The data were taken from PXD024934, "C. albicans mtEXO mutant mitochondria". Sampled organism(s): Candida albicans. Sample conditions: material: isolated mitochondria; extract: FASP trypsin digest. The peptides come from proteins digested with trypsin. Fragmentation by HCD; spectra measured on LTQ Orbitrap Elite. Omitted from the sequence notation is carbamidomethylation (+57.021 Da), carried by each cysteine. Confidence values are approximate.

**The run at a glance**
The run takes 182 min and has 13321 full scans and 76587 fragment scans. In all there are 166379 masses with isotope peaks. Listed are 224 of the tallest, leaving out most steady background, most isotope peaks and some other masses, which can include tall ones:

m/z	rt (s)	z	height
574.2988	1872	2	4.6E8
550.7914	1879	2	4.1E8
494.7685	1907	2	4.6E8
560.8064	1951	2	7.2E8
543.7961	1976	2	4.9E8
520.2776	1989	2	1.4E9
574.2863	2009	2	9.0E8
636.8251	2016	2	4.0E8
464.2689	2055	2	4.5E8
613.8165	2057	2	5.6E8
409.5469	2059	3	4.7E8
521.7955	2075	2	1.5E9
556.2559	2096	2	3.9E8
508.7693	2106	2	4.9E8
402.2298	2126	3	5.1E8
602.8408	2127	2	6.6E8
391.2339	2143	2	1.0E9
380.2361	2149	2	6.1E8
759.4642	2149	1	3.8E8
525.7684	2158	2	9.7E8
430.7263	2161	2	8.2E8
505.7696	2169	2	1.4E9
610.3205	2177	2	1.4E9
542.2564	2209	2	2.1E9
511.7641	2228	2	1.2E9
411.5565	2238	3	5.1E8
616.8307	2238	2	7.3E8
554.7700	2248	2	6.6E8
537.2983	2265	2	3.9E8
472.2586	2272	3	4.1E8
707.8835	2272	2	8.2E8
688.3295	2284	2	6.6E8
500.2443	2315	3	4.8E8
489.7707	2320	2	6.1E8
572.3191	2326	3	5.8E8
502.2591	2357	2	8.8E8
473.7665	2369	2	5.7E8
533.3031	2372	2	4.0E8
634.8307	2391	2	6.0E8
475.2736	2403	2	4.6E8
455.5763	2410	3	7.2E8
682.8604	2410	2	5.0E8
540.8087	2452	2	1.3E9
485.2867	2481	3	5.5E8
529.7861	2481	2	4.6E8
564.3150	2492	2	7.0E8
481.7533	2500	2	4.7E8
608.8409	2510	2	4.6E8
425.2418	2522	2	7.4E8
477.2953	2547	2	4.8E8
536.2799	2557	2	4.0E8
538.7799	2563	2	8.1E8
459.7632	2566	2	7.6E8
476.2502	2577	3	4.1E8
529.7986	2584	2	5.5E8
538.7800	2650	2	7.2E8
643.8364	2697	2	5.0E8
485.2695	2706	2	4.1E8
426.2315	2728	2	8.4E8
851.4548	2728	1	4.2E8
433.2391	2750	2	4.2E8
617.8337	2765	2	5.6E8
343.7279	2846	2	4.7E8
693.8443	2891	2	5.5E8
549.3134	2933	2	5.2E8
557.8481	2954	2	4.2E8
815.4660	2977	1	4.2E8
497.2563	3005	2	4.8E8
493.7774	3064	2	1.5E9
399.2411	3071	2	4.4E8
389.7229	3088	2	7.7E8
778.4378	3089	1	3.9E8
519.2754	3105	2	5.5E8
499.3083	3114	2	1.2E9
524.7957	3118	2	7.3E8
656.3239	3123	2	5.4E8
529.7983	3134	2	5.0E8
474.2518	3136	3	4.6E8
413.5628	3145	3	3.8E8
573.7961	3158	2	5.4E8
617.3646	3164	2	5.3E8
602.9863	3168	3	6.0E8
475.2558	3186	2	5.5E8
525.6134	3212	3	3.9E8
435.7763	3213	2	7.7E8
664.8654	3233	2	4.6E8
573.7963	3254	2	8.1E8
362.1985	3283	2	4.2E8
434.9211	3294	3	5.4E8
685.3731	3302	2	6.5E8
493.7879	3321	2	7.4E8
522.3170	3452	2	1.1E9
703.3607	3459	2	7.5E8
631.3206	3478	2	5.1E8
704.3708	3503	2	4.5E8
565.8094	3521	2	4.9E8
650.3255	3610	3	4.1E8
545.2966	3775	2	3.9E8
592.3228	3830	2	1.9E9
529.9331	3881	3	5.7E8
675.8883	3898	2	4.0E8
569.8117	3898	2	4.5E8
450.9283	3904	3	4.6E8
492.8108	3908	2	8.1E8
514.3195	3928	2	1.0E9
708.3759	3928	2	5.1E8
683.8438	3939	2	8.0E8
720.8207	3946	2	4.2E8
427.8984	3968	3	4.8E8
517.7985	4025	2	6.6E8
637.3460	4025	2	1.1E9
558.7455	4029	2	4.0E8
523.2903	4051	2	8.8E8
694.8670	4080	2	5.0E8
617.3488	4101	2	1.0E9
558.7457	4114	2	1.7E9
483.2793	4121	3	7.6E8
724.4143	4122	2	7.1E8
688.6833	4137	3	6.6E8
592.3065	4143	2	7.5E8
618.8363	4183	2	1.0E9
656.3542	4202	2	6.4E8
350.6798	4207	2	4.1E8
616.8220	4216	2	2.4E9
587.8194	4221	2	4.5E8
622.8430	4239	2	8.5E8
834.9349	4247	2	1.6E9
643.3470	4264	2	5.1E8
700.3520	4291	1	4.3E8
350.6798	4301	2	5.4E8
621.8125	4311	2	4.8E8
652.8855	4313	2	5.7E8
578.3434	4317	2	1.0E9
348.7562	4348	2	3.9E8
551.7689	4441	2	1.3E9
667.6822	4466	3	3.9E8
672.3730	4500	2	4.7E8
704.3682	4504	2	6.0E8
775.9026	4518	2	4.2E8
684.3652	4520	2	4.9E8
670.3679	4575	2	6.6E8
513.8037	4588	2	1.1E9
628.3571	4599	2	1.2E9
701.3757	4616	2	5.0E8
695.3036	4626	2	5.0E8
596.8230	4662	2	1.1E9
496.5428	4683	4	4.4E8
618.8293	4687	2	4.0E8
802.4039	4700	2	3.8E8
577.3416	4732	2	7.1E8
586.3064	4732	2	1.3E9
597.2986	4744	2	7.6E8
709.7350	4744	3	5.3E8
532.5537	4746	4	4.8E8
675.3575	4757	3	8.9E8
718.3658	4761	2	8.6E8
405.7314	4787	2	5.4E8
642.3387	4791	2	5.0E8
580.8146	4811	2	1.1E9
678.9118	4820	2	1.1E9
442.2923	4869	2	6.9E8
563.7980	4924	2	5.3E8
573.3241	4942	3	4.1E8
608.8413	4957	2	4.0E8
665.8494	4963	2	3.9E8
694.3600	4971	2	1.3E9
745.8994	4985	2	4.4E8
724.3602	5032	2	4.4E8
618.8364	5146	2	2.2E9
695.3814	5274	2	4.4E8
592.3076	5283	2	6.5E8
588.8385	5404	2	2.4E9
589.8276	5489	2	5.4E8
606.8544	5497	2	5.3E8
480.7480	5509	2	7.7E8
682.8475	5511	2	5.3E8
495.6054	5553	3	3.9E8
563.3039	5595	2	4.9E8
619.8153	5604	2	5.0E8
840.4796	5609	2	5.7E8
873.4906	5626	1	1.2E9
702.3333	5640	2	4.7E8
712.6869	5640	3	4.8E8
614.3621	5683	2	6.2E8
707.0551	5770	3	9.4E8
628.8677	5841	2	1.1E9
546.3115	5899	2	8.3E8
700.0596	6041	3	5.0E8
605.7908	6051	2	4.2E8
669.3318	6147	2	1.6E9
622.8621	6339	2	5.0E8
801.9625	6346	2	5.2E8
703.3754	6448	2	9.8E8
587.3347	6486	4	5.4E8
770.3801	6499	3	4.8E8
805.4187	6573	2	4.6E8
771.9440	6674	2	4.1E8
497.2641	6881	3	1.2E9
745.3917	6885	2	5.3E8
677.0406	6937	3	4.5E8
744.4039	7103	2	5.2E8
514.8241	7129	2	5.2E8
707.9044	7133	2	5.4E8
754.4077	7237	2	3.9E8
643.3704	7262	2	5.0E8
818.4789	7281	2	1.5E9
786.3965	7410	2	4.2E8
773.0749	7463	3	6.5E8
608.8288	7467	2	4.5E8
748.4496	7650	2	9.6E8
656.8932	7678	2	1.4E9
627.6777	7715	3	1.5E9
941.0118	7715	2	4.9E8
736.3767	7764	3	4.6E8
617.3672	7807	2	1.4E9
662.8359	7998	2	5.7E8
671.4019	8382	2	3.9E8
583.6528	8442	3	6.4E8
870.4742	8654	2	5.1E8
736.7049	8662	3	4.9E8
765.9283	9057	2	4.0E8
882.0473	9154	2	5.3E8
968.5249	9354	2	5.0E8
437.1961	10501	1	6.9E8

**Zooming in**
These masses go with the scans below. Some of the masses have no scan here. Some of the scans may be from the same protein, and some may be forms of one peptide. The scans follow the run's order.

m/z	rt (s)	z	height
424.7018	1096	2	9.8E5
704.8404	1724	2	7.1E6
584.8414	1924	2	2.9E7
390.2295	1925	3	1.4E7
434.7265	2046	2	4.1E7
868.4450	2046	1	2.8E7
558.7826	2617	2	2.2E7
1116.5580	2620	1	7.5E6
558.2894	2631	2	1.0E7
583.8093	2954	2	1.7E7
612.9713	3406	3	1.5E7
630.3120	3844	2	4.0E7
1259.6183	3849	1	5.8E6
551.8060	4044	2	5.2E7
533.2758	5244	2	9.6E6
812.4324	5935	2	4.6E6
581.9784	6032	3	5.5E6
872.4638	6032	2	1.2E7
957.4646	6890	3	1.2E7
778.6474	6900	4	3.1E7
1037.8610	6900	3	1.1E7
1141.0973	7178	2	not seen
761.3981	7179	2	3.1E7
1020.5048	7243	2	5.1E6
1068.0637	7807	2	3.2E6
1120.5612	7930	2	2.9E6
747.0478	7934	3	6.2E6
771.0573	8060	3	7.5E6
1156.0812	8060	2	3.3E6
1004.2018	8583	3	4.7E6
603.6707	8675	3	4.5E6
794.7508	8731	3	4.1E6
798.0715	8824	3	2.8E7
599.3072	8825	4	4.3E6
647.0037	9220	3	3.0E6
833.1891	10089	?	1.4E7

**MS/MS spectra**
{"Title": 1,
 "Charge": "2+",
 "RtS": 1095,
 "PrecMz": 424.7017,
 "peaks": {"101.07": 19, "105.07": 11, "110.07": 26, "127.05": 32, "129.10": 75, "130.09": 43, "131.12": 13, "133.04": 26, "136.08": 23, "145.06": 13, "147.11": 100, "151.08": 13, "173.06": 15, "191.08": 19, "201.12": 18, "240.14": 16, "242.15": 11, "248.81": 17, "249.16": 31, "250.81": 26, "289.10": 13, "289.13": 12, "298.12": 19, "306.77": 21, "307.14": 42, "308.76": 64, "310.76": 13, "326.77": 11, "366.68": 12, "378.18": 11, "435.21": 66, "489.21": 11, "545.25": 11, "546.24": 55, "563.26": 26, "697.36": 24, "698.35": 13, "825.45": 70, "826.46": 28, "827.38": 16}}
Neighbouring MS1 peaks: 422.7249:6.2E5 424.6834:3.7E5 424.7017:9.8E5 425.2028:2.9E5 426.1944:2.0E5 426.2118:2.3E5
What it could be:
* GDIQGACK 0.99
Fragment matches:
ion	m/z
y1	147.11
y2	307.14
y3	378.18
y4	435.21
y5	563.26
b2	173.06
y1-H2O	129.10
y1-NH3	130.09
y2-H2O	289.13
y5-NH3	546.24
a2	145.06
GAC internal	289.10
immonium Q	101.07
immonium C(cam)	133.04

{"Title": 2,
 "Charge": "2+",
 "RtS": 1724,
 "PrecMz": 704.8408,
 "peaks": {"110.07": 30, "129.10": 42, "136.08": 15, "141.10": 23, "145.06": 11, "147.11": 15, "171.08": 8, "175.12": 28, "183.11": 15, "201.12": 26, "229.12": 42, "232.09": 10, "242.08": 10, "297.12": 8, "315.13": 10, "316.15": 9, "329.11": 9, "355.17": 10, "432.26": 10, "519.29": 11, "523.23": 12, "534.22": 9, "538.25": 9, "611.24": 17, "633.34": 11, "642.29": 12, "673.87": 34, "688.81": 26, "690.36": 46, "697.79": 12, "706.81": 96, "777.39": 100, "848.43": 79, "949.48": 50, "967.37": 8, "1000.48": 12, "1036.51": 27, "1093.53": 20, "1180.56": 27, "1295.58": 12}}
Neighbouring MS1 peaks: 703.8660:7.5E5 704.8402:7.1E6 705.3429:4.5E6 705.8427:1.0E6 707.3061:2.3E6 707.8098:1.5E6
What it could be:
* LDSGSTASGNSSGLR 0.99
Fragment matches:
ion	m/z
y1	175.12
y4	432.26
y5	519.29
y6	633.34
y7	690.36
y8	777.39
y9	848.43
y10	949.48
y11	1036.51
y12	1093.53
y13	1180.56
y14	1295.58
b2	229.12
b3	316.15
b4-H2O	355.17
a2	201.12
SG internal	145.06
SGS internal	232.09

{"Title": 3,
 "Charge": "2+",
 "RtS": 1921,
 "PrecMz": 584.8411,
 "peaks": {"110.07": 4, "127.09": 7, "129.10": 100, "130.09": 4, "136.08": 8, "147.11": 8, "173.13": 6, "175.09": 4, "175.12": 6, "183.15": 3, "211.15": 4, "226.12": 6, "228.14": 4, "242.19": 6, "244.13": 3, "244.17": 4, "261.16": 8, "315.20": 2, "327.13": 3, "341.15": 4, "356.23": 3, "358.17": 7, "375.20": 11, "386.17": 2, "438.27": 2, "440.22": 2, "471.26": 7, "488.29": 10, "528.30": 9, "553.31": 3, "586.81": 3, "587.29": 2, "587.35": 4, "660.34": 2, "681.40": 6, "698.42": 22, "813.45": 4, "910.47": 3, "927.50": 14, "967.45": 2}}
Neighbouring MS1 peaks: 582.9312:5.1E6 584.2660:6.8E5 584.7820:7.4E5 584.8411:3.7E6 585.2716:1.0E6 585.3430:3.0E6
What it could be:
* IKNDPILNNK 0.99
Fragment matches:
ion	m/z
y1	147.11
y2	261.16
y3	375.20
y4	488.29
y6	698.42
y7	813.45
y8	927.50
y9^2	528.30
b2	242.19
b3	356.23
b4	471.26
b6	681.40
y1-H2O	129.10
y1-NH3	130.09
y2-NH3	244.13
y3-NH3	358.17
y8-NH3	910.47
NDP internal	327.13
PILN internal	438.27
NDPI internal	440.22

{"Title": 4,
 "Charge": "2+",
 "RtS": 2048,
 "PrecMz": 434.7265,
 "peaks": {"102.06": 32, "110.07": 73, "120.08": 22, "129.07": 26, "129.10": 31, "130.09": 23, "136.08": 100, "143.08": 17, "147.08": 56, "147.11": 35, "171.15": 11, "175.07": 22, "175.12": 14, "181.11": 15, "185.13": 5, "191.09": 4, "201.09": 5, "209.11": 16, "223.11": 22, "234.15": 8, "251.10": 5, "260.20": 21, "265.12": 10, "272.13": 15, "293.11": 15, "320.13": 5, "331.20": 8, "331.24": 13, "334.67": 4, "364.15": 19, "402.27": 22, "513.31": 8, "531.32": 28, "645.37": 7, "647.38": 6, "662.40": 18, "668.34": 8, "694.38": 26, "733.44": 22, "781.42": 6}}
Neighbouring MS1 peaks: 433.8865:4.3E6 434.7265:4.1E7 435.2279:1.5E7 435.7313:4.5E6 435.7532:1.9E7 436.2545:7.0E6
What it could be:
* SSYEAALK 0.99
Fragment matches:
ion	m/z
y1	147.11
y2	260.20
y3	331.24
y4	402.27
y5	531.32
y6	694.38
y7	781.42
b2	175.07
y1-H2O	129.10
y1-NH3	130.09
y5-H2O	513.31
b3-H2O	320.13
a2	147.08
AA internal	143.08
AL internal	185.13
EA internal	201.09
SY-CO internal	223.11
SY internal	251.10
YE-CO internal	265.12
EAA internal	272.13
YE internal	293.11
YEA internal	364.15
immonium E	102.06
immonium Y	136.08

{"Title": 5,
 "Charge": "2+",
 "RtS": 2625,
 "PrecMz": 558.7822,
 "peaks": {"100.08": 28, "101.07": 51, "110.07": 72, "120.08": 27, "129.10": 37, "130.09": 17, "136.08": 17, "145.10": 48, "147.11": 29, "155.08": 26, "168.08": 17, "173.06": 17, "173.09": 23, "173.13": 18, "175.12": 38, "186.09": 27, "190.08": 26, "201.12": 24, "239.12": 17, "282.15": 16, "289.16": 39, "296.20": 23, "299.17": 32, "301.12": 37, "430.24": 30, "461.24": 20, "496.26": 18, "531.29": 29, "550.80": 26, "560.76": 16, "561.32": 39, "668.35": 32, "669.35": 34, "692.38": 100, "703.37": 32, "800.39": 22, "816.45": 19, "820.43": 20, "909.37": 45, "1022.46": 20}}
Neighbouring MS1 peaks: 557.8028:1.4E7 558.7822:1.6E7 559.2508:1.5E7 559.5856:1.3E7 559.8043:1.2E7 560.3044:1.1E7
What it could be:
* N(+0.98)GQIELANEK 0.85
* none of these 0.15
Fragment matches:
ion	m/z
y1	147.11
y4	461.24
y6	703.37
y7	816.45
b2	173.06
b3	301.12
y1-H2O	129.10
y1-NH3	130.09
immonium Q	101.07

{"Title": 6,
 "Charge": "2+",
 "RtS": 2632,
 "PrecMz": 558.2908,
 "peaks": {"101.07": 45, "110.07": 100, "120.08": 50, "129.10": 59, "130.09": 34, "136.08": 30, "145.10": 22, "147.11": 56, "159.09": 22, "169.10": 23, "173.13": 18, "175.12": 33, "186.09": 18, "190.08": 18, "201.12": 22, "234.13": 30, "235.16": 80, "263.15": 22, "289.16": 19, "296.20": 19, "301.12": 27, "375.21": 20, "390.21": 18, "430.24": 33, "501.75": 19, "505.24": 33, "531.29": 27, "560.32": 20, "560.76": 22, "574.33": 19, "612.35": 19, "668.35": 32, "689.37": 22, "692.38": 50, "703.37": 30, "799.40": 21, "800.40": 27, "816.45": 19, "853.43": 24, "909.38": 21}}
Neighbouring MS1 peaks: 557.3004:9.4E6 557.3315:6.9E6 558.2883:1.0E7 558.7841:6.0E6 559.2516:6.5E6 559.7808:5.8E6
Compared with scan 5, the neutral mass is about 0.98 Da lighter. Recurring here: scan 5's y1, y6 and y7.
What it could be:
* NGQIELANEK 0.90
Fragment matches:
ion	m/z
y1	147.11
y3	390.21
y5	574.33
y6	703.37
y7	816.45
y1-H2O	129.10
y1-NH3	130.09
immonium Q	101.07

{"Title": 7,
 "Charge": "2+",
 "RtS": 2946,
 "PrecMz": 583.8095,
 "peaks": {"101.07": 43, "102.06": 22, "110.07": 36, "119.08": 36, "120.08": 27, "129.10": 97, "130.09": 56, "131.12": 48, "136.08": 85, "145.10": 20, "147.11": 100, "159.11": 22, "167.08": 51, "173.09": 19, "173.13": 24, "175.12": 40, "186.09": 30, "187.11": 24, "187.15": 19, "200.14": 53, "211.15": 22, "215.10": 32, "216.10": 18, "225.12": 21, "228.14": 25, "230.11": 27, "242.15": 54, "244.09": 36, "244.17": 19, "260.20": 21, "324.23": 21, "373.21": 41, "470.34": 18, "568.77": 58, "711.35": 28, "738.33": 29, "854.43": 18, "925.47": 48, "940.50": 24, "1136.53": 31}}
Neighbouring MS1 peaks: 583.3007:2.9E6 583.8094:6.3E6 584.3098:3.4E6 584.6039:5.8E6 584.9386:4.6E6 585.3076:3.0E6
What it could be:
* IQATSFAEATK 0.90
Fragment matches:
ion	m/z
y1	147.11
y8	854.43
y9	925.47
b2	242.15
y1-H2O	129.10
y1-NH3	130.09
b2-NH3	225.12
immonium Q	101.07
immonium E	102.06
immonium F	120.08

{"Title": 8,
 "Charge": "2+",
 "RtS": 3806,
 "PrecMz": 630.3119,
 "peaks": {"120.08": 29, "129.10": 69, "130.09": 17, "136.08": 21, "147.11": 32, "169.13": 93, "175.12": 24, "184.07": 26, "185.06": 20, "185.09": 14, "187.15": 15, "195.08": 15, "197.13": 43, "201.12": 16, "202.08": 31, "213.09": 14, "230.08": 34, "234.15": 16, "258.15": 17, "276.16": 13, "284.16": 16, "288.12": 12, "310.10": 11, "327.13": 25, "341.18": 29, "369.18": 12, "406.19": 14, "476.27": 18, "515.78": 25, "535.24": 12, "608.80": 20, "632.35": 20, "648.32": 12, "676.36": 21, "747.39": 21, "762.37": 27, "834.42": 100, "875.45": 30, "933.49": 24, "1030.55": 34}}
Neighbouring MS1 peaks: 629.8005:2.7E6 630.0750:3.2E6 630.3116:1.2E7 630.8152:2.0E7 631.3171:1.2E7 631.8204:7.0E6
What it could be:
* NDPVSAAESIEK 0.99
Fragment matches:
ion	m/z
y1	147.11
y2	276.16
y4	476.27
y6	676.36
y7	747.39
y8	834.42
y9	933.49
y10	1030.55
y10^2	515.78
b2	230.08
b3	327.13
y1-H2O	129.10
y1-NH3	130.09
y2-H2O	258.15
b3-NH3	310.10
a2	202.08
PV-CO internal	169.13
DP-CO internal	185.09
PV internal	197.13
SI internal	201.12
DP internal	213.09
PVS internal	284.16
AES internal	288.12

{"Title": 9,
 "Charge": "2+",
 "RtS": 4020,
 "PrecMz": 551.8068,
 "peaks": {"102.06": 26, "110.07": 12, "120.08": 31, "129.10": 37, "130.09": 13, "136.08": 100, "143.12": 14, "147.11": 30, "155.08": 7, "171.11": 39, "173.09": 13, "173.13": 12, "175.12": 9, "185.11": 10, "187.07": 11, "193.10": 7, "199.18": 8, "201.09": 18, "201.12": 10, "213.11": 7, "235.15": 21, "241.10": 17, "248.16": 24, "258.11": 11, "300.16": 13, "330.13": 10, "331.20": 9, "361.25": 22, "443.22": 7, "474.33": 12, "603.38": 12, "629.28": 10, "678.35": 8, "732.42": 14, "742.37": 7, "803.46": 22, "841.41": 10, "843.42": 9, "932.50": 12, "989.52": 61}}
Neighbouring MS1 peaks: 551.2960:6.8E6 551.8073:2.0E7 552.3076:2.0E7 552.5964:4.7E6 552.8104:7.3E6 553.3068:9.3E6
What it could be:
* IGEAEELLTK 0.99
Fragment matches:
ion	m/z
y1	147.11
y2	248.16
y3	361.25
y4	474.33
y5	603.38
y6	732.42
y7	803.46
y8	932.50
y9	989.52
b2	171.11
b3	300.16
b6	629.28
b7	742.37
y1-H2O	129.10
y1-NH3	130.09
a2	143.12
EA-CO internal	173.09
GE internal	187.07
EA internal	201.09
GEA internal	258.11
EAE internal	330.13
AEEL internal	443.22
immonium E	102.06

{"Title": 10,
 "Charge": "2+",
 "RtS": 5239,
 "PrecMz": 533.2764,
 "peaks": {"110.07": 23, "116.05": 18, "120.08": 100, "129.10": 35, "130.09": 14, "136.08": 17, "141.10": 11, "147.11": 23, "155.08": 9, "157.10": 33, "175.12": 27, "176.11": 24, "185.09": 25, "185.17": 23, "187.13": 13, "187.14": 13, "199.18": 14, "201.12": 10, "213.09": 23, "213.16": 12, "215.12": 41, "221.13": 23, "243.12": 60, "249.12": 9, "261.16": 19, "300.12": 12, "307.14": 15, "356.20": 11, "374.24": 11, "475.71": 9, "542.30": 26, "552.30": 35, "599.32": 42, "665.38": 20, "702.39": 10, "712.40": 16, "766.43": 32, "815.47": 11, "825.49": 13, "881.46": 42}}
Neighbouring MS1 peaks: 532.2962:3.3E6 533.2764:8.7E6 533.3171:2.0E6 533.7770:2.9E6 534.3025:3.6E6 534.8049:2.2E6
What it could be:
* SPDTLFMVR 0.99
Fragment matches:
ion	m/z
y1	175.12
y4	552.30
y5	665.38
y6	766.43
y7	881.46
b2	185.09
b3	300.12
a2	157.10
immonium F	120.08

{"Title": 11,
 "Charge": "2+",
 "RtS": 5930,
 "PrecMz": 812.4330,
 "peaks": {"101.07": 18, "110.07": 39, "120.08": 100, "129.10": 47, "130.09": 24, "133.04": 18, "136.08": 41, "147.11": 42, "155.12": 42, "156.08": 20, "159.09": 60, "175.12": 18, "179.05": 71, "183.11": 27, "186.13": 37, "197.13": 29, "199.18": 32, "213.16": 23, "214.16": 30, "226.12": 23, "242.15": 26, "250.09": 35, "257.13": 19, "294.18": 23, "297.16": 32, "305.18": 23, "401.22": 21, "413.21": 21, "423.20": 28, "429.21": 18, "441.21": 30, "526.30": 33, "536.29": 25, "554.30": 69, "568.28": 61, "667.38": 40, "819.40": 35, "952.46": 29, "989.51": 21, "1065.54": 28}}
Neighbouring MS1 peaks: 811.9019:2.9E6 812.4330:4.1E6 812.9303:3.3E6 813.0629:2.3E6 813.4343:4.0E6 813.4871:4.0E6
What it could be:
* QLGFILSQQNSNFK 0.90
Fragment matches:
ion	m/z
y1	147.11
y2	294.18
y8	952.46
y9	1065.54
b2	242.15
y1-H2O	129.10
y1-NH3	130.09
b4-NH3	429.21
a1	101.07
a2	214.16
immonium F	120.08

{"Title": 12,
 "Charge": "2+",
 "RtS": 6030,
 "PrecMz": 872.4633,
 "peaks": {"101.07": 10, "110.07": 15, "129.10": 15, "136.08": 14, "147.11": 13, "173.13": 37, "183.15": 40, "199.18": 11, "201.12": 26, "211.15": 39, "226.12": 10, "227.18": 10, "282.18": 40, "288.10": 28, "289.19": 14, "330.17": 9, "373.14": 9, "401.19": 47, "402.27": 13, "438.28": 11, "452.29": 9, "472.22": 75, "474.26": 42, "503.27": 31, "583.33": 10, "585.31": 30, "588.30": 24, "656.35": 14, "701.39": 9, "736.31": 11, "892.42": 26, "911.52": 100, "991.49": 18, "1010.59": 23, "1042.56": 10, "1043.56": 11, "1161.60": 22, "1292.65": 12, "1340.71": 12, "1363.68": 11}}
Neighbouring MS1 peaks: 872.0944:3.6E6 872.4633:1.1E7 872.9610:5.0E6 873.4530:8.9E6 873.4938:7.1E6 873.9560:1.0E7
What it could be:
* AVPLAMGLVSTSNPQMK 0.90
Fragment matches:
ion	m/z
y1	147.11
y4	503.27
y8	892.42
y9	991.49
y11	1161.60
y12	1292.65
y13	1363.68
b5	452.29
b6	583.33
y1-H2O	129.10
immonium Q	101.07
Probably mixed in: SLEENYVPLINPTEK, 2+, precursor 873.45. Ions: b2 201.12, b3 330.17, y4 474.26, y5 588.30, y6 701.39, y8 911.52, y9 1010.59

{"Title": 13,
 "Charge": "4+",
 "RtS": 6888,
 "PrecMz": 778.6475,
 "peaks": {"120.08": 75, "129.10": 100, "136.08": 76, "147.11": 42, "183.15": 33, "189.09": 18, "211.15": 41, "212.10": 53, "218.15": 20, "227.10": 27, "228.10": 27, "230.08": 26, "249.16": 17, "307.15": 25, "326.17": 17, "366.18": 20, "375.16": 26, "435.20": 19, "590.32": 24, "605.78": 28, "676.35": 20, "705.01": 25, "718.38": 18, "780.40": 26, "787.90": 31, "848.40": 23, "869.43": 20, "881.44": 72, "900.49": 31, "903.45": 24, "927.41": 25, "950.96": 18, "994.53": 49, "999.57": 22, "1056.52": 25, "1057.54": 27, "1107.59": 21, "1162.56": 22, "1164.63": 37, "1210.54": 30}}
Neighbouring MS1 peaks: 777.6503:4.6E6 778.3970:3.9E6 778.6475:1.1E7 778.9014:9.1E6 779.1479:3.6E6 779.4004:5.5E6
What it could be:
* LKFPTSPEVPNYYGEILADKGDIQGACK as its M+1 isotope 0.90
Fragment matches:
ion	m/z
y1	147.11
y2	307.15
y4	435.20
y6	676.35
y8	848.40
y9^3	326.17
y11	1162.56
y15^2	787.90
y16^2	869.43
y17^2	950.96
y19^2	1056.52
b8	900.49
b9	999.57
y1-H2O	129.10
immonium F	120.08
immonium Y	136.08

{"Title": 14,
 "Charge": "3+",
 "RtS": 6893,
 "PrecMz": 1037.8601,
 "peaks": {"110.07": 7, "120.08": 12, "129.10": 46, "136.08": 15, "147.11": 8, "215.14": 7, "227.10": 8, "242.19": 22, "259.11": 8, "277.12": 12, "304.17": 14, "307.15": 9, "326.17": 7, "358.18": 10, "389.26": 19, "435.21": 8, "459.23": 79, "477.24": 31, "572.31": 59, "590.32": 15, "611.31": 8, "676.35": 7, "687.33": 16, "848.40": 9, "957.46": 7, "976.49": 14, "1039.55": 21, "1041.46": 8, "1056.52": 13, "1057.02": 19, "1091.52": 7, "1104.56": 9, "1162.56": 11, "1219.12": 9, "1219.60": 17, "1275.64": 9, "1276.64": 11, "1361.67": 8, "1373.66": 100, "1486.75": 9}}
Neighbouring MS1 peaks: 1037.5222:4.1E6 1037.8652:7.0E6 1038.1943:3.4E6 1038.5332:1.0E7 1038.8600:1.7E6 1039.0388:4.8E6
What it could be:
* LKFPTSPEVPNYYGEILADKGDIQGACK as its M+1 isotope 0.85
* none of these 0.15
Fragment matches:
ion	m/z
y1	147.11
y2	307.15
y4	435.21
y6	676.35
y8	848.40
y9	976.49
y10	1091.52
y11	1162.56
y12	1275.64
y19^2	1056.52
y25^2	1361.67
b2	242.19
b3	389.26
y1-H2O	129.10
PEV internal	326.17
PTSPEV internal	611.31
immonium F	120.08
immonium Y	136.08
y19^2 iso1	1057.02
y12 iso1	1276.64

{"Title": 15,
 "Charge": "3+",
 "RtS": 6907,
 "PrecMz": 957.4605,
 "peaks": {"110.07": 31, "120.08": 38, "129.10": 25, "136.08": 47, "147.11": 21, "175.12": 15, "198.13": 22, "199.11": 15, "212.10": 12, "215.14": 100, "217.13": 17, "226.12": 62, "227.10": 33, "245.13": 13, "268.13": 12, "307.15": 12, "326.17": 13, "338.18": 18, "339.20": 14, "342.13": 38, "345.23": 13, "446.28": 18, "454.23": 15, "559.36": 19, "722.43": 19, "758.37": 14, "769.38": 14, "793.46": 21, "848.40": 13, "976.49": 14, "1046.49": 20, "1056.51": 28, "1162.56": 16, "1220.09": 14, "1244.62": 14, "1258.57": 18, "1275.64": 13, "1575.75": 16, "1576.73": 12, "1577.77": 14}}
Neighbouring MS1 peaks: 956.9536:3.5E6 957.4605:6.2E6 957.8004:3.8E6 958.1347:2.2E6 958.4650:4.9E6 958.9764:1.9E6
What it could be:
* FPTSPEVPNYYGEILADKGDIQGACK as its M+1 isotope 0.70
* FPTSPEVPN(+0.98)YYGEILADKGDIQGACK 0.20
Fragment matches for the leading candidate:
ion	m/z
y1	147.11
y2	307.15
y8	848.40
y9	976.49
y11	1162.56
y12	1275.64
y19^2	1056.51
b2	245.13
b7	758.37
y1-H2O	129.10
b14-H2O	1576.73
a2	217.13
PEV internal	326.17
immonium F	120.08
immonium Y	136.08

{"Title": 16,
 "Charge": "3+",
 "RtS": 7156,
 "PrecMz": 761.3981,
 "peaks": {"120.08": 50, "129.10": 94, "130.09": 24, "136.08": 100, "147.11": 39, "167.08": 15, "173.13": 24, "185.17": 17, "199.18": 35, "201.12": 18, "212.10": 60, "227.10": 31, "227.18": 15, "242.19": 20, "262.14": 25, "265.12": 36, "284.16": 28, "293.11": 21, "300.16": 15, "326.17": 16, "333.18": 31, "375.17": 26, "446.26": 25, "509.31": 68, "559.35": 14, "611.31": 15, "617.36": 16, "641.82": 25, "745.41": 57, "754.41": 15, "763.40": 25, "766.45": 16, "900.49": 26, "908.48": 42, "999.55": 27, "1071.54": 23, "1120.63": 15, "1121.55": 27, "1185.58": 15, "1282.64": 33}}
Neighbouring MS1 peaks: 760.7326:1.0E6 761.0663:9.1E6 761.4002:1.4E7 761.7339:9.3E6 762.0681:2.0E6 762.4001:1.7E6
What it could be:
* LKFPTSPEVPNYYGEILADK as its M+1 isotope 0.99
Fragment matches:
ion	m/z
y1	147.11
y2	262.14
y3	333.18
y4	446.26
y5	559.35
y7	745.41
y8	908.48
y9	1071.54
y10	1185.58
y11	1282.64
y11^2	641.82
b2	242.19
b8	900.49
b9	999.55
y1-H2O	129.10
y1-NH3	130.09
IL-CO internal	199.18
PN internal	212.10
PE internal	227.10
IL internal	227.18
GEI internal	300.16
PEV internal	326.17
PNY internal	375.17
PTSPEV internal	611.31
immonium F	120.08
immonium Y	136.08

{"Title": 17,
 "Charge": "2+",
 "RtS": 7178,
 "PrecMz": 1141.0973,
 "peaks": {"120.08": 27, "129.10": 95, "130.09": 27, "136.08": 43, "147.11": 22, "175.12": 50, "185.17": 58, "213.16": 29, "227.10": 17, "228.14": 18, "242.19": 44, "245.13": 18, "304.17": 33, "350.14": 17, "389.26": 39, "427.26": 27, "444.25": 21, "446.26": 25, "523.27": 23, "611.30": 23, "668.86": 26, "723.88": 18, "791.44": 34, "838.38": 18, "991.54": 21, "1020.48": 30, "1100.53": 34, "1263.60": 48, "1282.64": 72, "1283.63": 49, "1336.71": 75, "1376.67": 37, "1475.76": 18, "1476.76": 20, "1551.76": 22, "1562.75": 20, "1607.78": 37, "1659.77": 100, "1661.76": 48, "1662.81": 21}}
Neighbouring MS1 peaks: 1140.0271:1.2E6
What it could be:
* LKFPTSPEVPNYYGEILADK 0.90
Fragment matches:
ion	m/z
y1	147.11
y4	446.26
y11	1282.64
b2	242.19
b3	389.26
y1-H2O	129.10
y1-NH3	130.09
YGE internal	350.14
EILA internal	427.26
PTSPEV internal	611.30
immonium F	120.08
immonium Y	136.08

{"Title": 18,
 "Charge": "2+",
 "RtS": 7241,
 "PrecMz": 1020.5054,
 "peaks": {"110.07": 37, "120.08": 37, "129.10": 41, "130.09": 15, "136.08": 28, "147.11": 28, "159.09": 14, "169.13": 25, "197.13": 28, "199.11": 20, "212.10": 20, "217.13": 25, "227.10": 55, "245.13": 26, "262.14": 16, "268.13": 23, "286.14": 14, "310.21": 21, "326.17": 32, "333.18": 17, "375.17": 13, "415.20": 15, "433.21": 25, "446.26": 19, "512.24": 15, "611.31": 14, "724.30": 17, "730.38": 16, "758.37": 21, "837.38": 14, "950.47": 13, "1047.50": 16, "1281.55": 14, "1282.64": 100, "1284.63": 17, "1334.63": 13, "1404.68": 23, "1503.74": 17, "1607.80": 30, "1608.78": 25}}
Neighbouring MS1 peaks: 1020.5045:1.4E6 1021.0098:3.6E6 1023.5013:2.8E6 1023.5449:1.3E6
Compared with scan 17, this peptide measures about 241.18 Da lighter. The peaks in common include scan 17's y1, y4 and y11.
What it could be:
* FPTSPEVPNYYGEILADK 0.90
Fragment matches:
ion	m/z
y1	147.11
y2	262.14
y3	333.18
y4	446.26
y11	1282.64
y14	1607.80
b2	245.13
b4	433.21
b7	758.37
y1-H2O	129.10
y1-NH3	130.09
b4-H2O	415.20
a2	217.13
a7	730.38
VP-CO internal	169.13
VP internal	197.13
PT internal	199.11
PN internal	212.10
PE internal	227.10
PTS-H2O internal	268.13
PTS internal	286.14
PEV internal	326.17
PNY internal	375.17
PTSPE internal	512.24
PTSPEV internal	611.31
PNYYGE internal	724.30
immonium F	120.08
immonium Y	136.08

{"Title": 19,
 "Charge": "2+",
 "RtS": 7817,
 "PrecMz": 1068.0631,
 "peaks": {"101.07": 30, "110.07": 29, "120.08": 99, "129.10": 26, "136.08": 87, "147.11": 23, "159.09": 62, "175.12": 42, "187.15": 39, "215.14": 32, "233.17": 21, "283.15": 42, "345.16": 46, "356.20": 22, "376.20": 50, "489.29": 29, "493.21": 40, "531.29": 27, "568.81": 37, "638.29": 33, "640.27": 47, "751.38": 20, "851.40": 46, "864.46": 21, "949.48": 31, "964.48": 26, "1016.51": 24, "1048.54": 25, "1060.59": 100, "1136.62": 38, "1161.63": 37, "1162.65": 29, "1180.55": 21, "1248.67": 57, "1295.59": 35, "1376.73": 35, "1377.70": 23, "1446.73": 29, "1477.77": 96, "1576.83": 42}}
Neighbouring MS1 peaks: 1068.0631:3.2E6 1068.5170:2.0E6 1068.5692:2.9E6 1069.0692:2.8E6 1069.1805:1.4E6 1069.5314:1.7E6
What it could be:
* TITGWVTQSTPVLLNYGER 0.99
Fragment matches:
ion	m/z
y1	175.12
y5	638.29
y6	751.38
y7	864.46
y9	1060.59
y10	1161.63
y11	1248.67
y12	1376.73
y13	1477.77
y14	1576.83
b2	215.14
a2	187.15
TGW internal	345.16
immonium Q	101.07
immonium Y	136.08
immonium W	159.09

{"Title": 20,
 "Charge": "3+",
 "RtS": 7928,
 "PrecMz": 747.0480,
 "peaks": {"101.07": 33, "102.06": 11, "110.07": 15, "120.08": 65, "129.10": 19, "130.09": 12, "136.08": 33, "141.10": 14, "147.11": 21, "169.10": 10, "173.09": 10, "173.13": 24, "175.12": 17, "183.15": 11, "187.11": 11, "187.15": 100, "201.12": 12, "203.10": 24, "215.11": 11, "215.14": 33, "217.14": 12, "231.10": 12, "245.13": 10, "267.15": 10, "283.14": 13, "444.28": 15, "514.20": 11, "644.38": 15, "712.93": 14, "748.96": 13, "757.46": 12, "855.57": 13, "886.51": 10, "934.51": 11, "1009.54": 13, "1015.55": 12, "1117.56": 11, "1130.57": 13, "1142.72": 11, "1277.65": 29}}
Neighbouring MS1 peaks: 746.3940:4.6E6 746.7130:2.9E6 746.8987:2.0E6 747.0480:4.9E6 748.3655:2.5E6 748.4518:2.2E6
What it could be:
* TEQAEDVLETIDAIEHPISK as its M+1 isotope 0.60
* none of these 0.40
Fragment matches:
ion	m/z
y1	147.11
y4	444.28
y9	1009.54
b2	231.10
y1-H2O	129.10
y1-NH3	130.09
a2	203.10
immonium Q	101.07
immonium E	102.06
immonium H	110.07

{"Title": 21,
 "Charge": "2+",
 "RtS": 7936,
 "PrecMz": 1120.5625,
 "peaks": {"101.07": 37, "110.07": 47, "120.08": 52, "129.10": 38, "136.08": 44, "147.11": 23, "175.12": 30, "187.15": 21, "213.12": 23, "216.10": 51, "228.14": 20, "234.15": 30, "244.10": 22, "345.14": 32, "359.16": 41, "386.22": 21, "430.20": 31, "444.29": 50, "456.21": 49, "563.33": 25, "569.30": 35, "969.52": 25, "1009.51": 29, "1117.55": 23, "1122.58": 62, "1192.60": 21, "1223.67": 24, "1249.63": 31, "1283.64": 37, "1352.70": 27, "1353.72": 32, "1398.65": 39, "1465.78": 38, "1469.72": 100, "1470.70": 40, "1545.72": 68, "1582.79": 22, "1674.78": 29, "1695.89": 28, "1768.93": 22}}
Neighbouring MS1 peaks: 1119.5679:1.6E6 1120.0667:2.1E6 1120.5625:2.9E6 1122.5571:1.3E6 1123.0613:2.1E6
What it could be:
* TEQAEDVLETIDAIEHPISK as its M+2 isotope 0.90
Fragment matches:
ion	m/z
y1	147.11
y2	234.15
y4	444.29
y11	1223.67
y12	1352.70
y13	1465.78
b3	359.16
b4	430.20
y1-H2O	129.10
y5-H2O	563.33
b13-NH3	1398.65
immonium Q	101.07
immonium H	110.07

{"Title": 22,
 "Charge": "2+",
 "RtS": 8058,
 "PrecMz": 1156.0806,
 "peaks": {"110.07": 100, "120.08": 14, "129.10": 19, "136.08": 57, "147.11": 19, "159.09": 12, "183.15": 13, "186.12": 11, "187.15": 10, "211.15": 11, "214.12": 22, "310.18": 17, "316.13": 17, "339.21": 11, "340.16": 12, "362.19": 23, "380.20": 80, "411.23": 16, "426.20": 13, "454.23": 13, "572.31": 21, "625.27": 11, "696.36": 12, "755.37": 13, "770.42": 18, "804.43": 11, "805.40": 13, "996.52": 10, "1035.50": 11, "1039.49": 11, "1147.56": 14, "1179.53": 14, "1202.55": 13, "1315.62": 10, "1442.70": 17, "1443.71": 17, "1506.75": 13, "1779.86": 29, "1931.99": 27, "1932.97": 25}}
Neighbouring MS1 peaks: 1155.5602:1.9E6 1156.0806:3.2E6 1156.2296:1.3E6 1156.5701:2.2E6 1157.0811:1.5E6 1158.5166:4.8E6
What it could be:
* ELHPDNVYAYIQLACITYK 0.99
Fragment matches:
ion	m/z
y1	147.11
y2	310.18
y3	411.23
y6	755.37
y8	996.52
y12	1506.75
y16	1931.99
b3	380.20
b9	1039.49
b10	1202.55
b11	1315.62
b12	1443.71
y1-H2O	129.10
b3-H2O	362.19
b14-H2O^2	805.40
precursor-NH3^2	1147.56
NV-CO internal	186.12
NV internal	214.12
PDNV internal	426.20
immonium H	110.07
immonium Y	136.08

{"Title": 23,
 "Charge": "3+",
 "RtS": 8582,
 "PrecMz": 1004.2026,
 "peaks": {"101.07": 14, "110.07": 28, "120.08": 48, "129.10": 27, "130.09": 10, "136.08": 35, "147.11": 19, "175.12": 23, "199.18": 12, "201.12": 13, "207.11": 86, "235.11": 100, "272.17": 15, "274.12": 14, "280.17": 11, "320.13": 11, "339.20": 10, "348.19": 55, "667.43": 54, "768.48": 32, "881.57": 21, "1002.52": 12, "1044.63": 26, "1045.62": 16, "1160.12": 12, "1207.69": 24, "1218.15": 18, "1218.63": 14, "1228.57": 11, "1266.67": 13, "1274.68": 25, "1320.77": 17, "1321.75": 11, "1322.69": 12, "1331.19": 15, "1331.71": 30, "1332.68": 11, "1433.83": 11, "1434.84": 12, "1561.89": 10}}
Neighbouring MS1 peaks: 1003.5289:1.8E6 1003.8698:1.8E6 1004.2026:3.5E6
What it could be:
* SFILNDSTTETTHQLLYYLTPAVKPR as its M+2 isotope 0.98
Fragment matches:
ion	m/z
y1	175.12
y2	272.17
y6	667.43
y7	768.48
y8	881.57
y9	1044.63
y10	1207.69
y11	1320.77
y12	1433.83
y13	1561.89
y20^2	1160.12
y22^2	1274.68
y23^2	1331.19
b2	235.11
b3	348.19
y23-NH3^2	1322.69
a2	207.11
immonium Q	101.07
immonium H	110.07
immonium F	120.08
immonium Y	136.08
y12 iso1	1434.84

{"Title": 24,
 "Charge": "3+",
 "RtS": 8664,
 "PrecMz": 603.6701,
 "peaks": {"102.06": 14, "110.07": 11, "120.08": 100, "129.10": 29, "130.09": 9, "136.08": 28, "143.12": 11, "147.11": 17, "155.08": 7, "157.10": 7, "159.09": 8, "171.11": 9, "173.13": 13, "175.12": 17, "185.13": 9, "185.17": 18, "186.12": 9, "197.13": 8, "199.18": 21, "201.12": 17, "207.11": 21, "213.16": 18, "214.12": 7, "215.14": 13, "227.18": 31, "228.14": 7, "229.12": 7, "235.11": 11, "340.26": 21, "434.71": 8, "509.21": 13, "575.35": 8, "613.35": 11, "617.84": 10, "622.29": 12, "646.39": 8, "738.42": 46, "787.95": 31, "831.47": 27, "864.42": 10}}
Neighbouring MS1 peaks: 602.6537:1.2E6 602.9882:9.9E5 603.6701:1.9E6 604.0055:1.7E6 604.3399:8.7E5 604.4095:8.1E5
What it could be:
* FSVGALPLINEATVISR and a sodium ion in place of a proton (+21.982 Da), position not fixed by the fragments 0.40
* none of these 0.60
Fragment matches:
ion	m/z
y1	175.12
y5	575.35
y6	646.39
y11^2	617.84
y14^2	738.42
y15^2	787.95
y16^2	831.47
b2	235.11
a2	207.11
VG-CO internal	129.10
VG internal	157.10
TV-CO internal	173.13
AL internal	185.13
VI-CO internal	185.17
LI-CO internal	199.18
TV internal	201.12
VI internal	213.16
LI internal	227.18
IN internal	228.14
immonium F	120.08

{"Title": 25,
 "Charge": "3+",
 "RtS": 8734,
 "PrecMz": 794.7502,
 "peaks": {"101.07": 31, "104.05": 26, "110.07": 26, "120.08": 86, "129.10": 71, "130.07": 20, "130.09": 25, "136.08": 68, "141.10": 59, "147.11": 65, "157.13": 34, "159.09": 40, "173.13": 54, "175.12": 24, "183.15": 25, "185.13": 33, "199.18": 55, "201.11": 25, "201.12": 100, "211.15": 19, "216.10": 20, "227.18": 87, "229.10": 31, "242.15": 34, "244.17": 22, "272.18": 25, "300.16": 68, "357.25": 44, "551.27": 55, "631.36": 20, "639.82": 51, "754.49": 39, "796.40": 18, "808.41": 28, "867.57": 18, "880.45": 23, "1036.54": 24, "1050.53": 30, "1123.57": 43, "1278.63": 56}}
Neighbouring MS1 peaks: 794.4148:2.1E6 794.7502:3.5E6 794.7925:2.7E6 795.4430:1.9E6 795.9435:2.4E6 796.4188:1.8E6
What it could be:
* LADILSVLATTYSDEGNRDSLK as its M+1 isotope 0.30
* none of these 0.70
Fragment matches:
ion	m/z
y1	147.11
b2	185.13
b3	300.16
y1-H2O	129.10
y1-NH3	130.09
a2	157.13
immonium Y	136.08

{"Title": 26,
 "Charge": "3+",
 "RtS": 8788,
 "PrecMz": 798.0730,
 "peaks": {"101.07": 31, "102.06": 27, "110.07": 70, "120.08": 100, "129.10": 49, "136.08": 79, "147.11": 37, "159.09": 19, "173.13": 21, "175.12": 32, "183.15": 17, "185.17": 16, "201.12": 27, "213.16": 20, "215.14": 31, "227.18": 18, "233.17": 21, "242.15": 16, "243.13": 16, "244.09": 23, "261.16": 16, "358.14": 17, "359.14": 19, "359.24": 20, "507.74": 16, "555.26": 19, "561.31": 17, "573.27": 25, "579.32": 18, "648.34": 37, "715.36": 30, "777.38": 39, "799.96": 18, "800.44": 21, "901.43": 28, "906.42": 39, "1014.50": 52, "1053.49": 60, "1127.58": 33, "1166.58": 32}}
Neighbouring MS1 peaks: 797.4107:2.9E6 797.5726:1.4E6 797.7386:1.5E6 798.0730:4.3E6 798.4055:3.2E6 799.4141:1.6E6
What it could be:
* LQKDEVDDAIVLFEESSDLAR 0.99
Fragment matches:
ion	m/z
y1	175.12
y3	359.24
y5	561.31
y6	648.34
y7	777.38
y8	906.42
y9	1053.49
y10	1166.58
b2	242.15
b9^2	507.74
immonium Q	101.07
immonium E	102.06
immonium F	120.08

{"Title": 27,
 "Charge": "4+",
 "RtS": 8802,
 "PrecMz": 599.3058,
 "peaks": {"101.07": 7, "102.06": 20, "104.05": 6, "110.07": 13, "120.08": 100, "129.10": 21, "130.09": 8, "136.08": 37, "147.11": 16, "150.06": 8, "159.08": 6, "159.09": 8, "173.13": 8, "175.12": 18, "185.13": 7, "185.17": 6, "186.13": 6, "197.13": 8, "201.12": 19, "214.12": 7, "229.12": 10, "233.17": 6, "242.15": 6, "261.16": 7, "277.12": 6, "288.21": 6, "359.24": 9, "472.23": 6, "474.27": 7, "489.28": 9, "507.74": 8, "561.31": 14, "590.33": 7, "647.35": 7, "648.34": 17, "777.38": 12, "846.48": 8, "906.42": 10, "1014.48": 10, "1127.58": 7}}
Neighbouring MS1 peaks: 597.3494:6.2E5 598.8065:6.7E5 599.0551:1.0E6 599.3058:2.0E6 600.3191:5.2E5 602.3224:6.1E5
What it could be:
* LQKDEVDDAIVLFEESSDLAR as its M+2 isotope 0.99
Fragment matches:
ion	m/z
y1	175.12
y3	359.24
y4	474.27
y5	561.31
y6	648.34
y7	777.38
y8	906.42
b2	242.15
b8^2	472.23
b9	1014.48
b9^2	507.74
AI internal	185.13
EV-CO internal	201.12
EV internal	229.12
FE internal	277.12
immonium Q	101.07
immonium E	102.06
immonium F	120.08

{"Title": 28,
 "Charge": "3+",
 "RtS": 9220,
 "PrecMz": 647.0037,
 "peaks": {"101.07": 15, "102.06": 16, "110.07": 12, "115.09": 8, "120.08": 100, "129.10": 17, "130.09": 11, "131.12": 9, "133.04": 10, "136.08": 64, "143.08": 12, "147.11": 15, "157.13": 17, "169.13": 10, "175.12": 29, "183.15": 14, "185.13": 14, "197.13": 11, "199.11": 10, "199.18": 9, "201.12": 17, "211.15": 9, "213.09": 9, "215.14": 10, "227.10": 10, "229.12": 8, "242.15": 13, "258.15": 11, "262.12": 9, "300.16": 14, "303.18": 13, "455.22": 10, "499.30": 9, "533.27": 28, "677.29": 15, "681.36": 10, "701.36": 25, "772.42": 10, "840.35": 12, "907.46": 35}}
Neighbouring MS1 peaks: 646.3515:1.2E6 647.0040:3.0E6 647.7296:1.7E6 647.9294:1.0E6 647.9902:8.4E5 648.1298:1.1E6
What it could be:
* LADILSVLATTYSDEGNR as its M+1 isotope 0.85
* none of these 0.15
Fragment matches:
ion	m/z
y1	175.12
y6	677.29
y7	840.35
b2	185.13
b3	300.16
a2	157.13
immonium E	102.06
immonium Y	136.08

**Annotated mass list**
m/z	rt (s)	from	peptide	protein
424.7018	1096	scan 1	GDIQGACK	TOM70
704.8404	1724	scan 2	LDSGSTASGNSSGLR	Uncharacterized protein (Q59PA4)
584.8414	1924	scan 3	IKNDPILNNK	TOM70
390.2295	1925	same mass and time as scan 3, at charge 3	IKNDPILNNK	TOM70
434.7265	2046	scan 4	SSYEAALK	TOM70
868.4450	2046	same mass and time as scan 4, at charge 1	SSYEAALK	TOM70
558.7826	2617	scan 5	N(+0.98)GQIELANEK	TOM70
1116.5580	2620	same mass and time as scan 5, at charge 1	N(+0.98)GQIELANEK	TOM70
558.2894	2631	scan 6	NGQIELANEK	TOM70
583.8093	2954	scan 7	IQATSFAEATK	TOM70
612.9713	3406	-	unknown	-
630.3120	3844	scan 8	NDPVSAAESIEK	TOM70
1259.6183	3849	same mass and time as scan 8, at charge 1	NDPVSAAESIEK	TOM70
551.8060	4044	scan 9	IGEAEELLTK	TOM70
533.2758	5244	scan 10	SPDTLFMVR	RPN1
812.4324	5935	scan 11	QLGFILSQQNSNFK	RPN1
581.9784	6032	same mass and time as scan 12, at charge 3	AVPLAMGLVSTSNPQMK	RPN1
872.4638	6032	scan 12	AVPLAMGLVSTSNPQMK	RPN1
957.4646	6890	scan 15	FPTSPEVPNYYGEILADKGDIQGACK as its M+1 isotope (uncertain)	TOM70
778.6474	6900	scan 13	LKFPTSPEVPNYYGEILADKGDIQGACK as its M+1 isotope	TOM70
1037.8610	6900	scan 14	LKFPTSPEVPNYYGEILADKGDIQGACK as its M+1 isotope	TOM70
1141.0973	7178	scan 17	LKFPTSPEVPNYYGEILADK	TOM70
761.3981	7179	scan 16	LKFPTSPEVPNYYGEILADK as its M+1 isotope	TOM70
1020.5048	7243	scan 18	FPTSPEVPNYYGEILADK	TOM70
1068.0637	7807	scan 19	TITGWVTQSTPVLLNYGER	RPN1
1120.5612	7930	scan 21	TEQAEDVLETIDAIEHPISK as its M+2 isotope	RPN1
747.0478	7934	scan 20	TEQAEDVLETIDAIEHPISK as its M+1 isotope (uncertain)	RPN1, if the peptide is right
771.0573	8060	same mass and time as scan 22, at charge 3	ELHPDNVYAYIQLACITYK	TOM70
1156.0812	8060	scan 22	ELHPDNVYAYIQLACITYK	TOM70
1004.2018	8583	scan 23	SFILNDSTTETTHQLLYYLTPAVKPR as its M+2 isotope	RPN1
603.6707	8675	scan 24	FSVGALPLINEATVISR, carrying a sodium ion in place of a proton (+21.982 Da) at an undetermined site (only a guess)	TOM70, if the peptide is right
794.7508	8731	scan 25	LADILSVLATTYSDEGNRDSLK as its M+1 isotope (only a guess)	RPN1, if the peptide is right
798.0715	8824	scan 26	LQKDEVDDAIVLFEESSDLAR	TOM70
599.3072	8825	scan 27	LQKDEVDDAIVLFEESSDLAR as its M+2 isotope	TOM70
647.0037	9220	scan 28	LADILSVLATTYSDEGNR as its M+1 isotope	RPN1
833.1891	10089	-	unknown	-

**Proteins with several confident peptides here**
- Scans 1, 3, 4, 5, 6, 7, 8, 9, 13, 14, 15, 16, 17, 18, 22, 26 and 27: 13 peptides of Protein channel (TOM70, Q59LZ5). These scans cover residues 360-371, 393-400, 441-469, 475-502, 539-548, 568-588, 594-604 and 609-618 of its 629 residues. Scan 24 may belong here too.
- Scans 10, 11, 12, 19, 21, 23 and 28: 7 peptides of 26S proteasome regulatory subunit RPN1 (RPN1, A0A1D8PFL7). These scans cover residues 120-137, 293-306, 570-589, 765-781, 831-839, 884-909 and 942-960 of its 993 residues. Scans 20 and 25 may belong here too.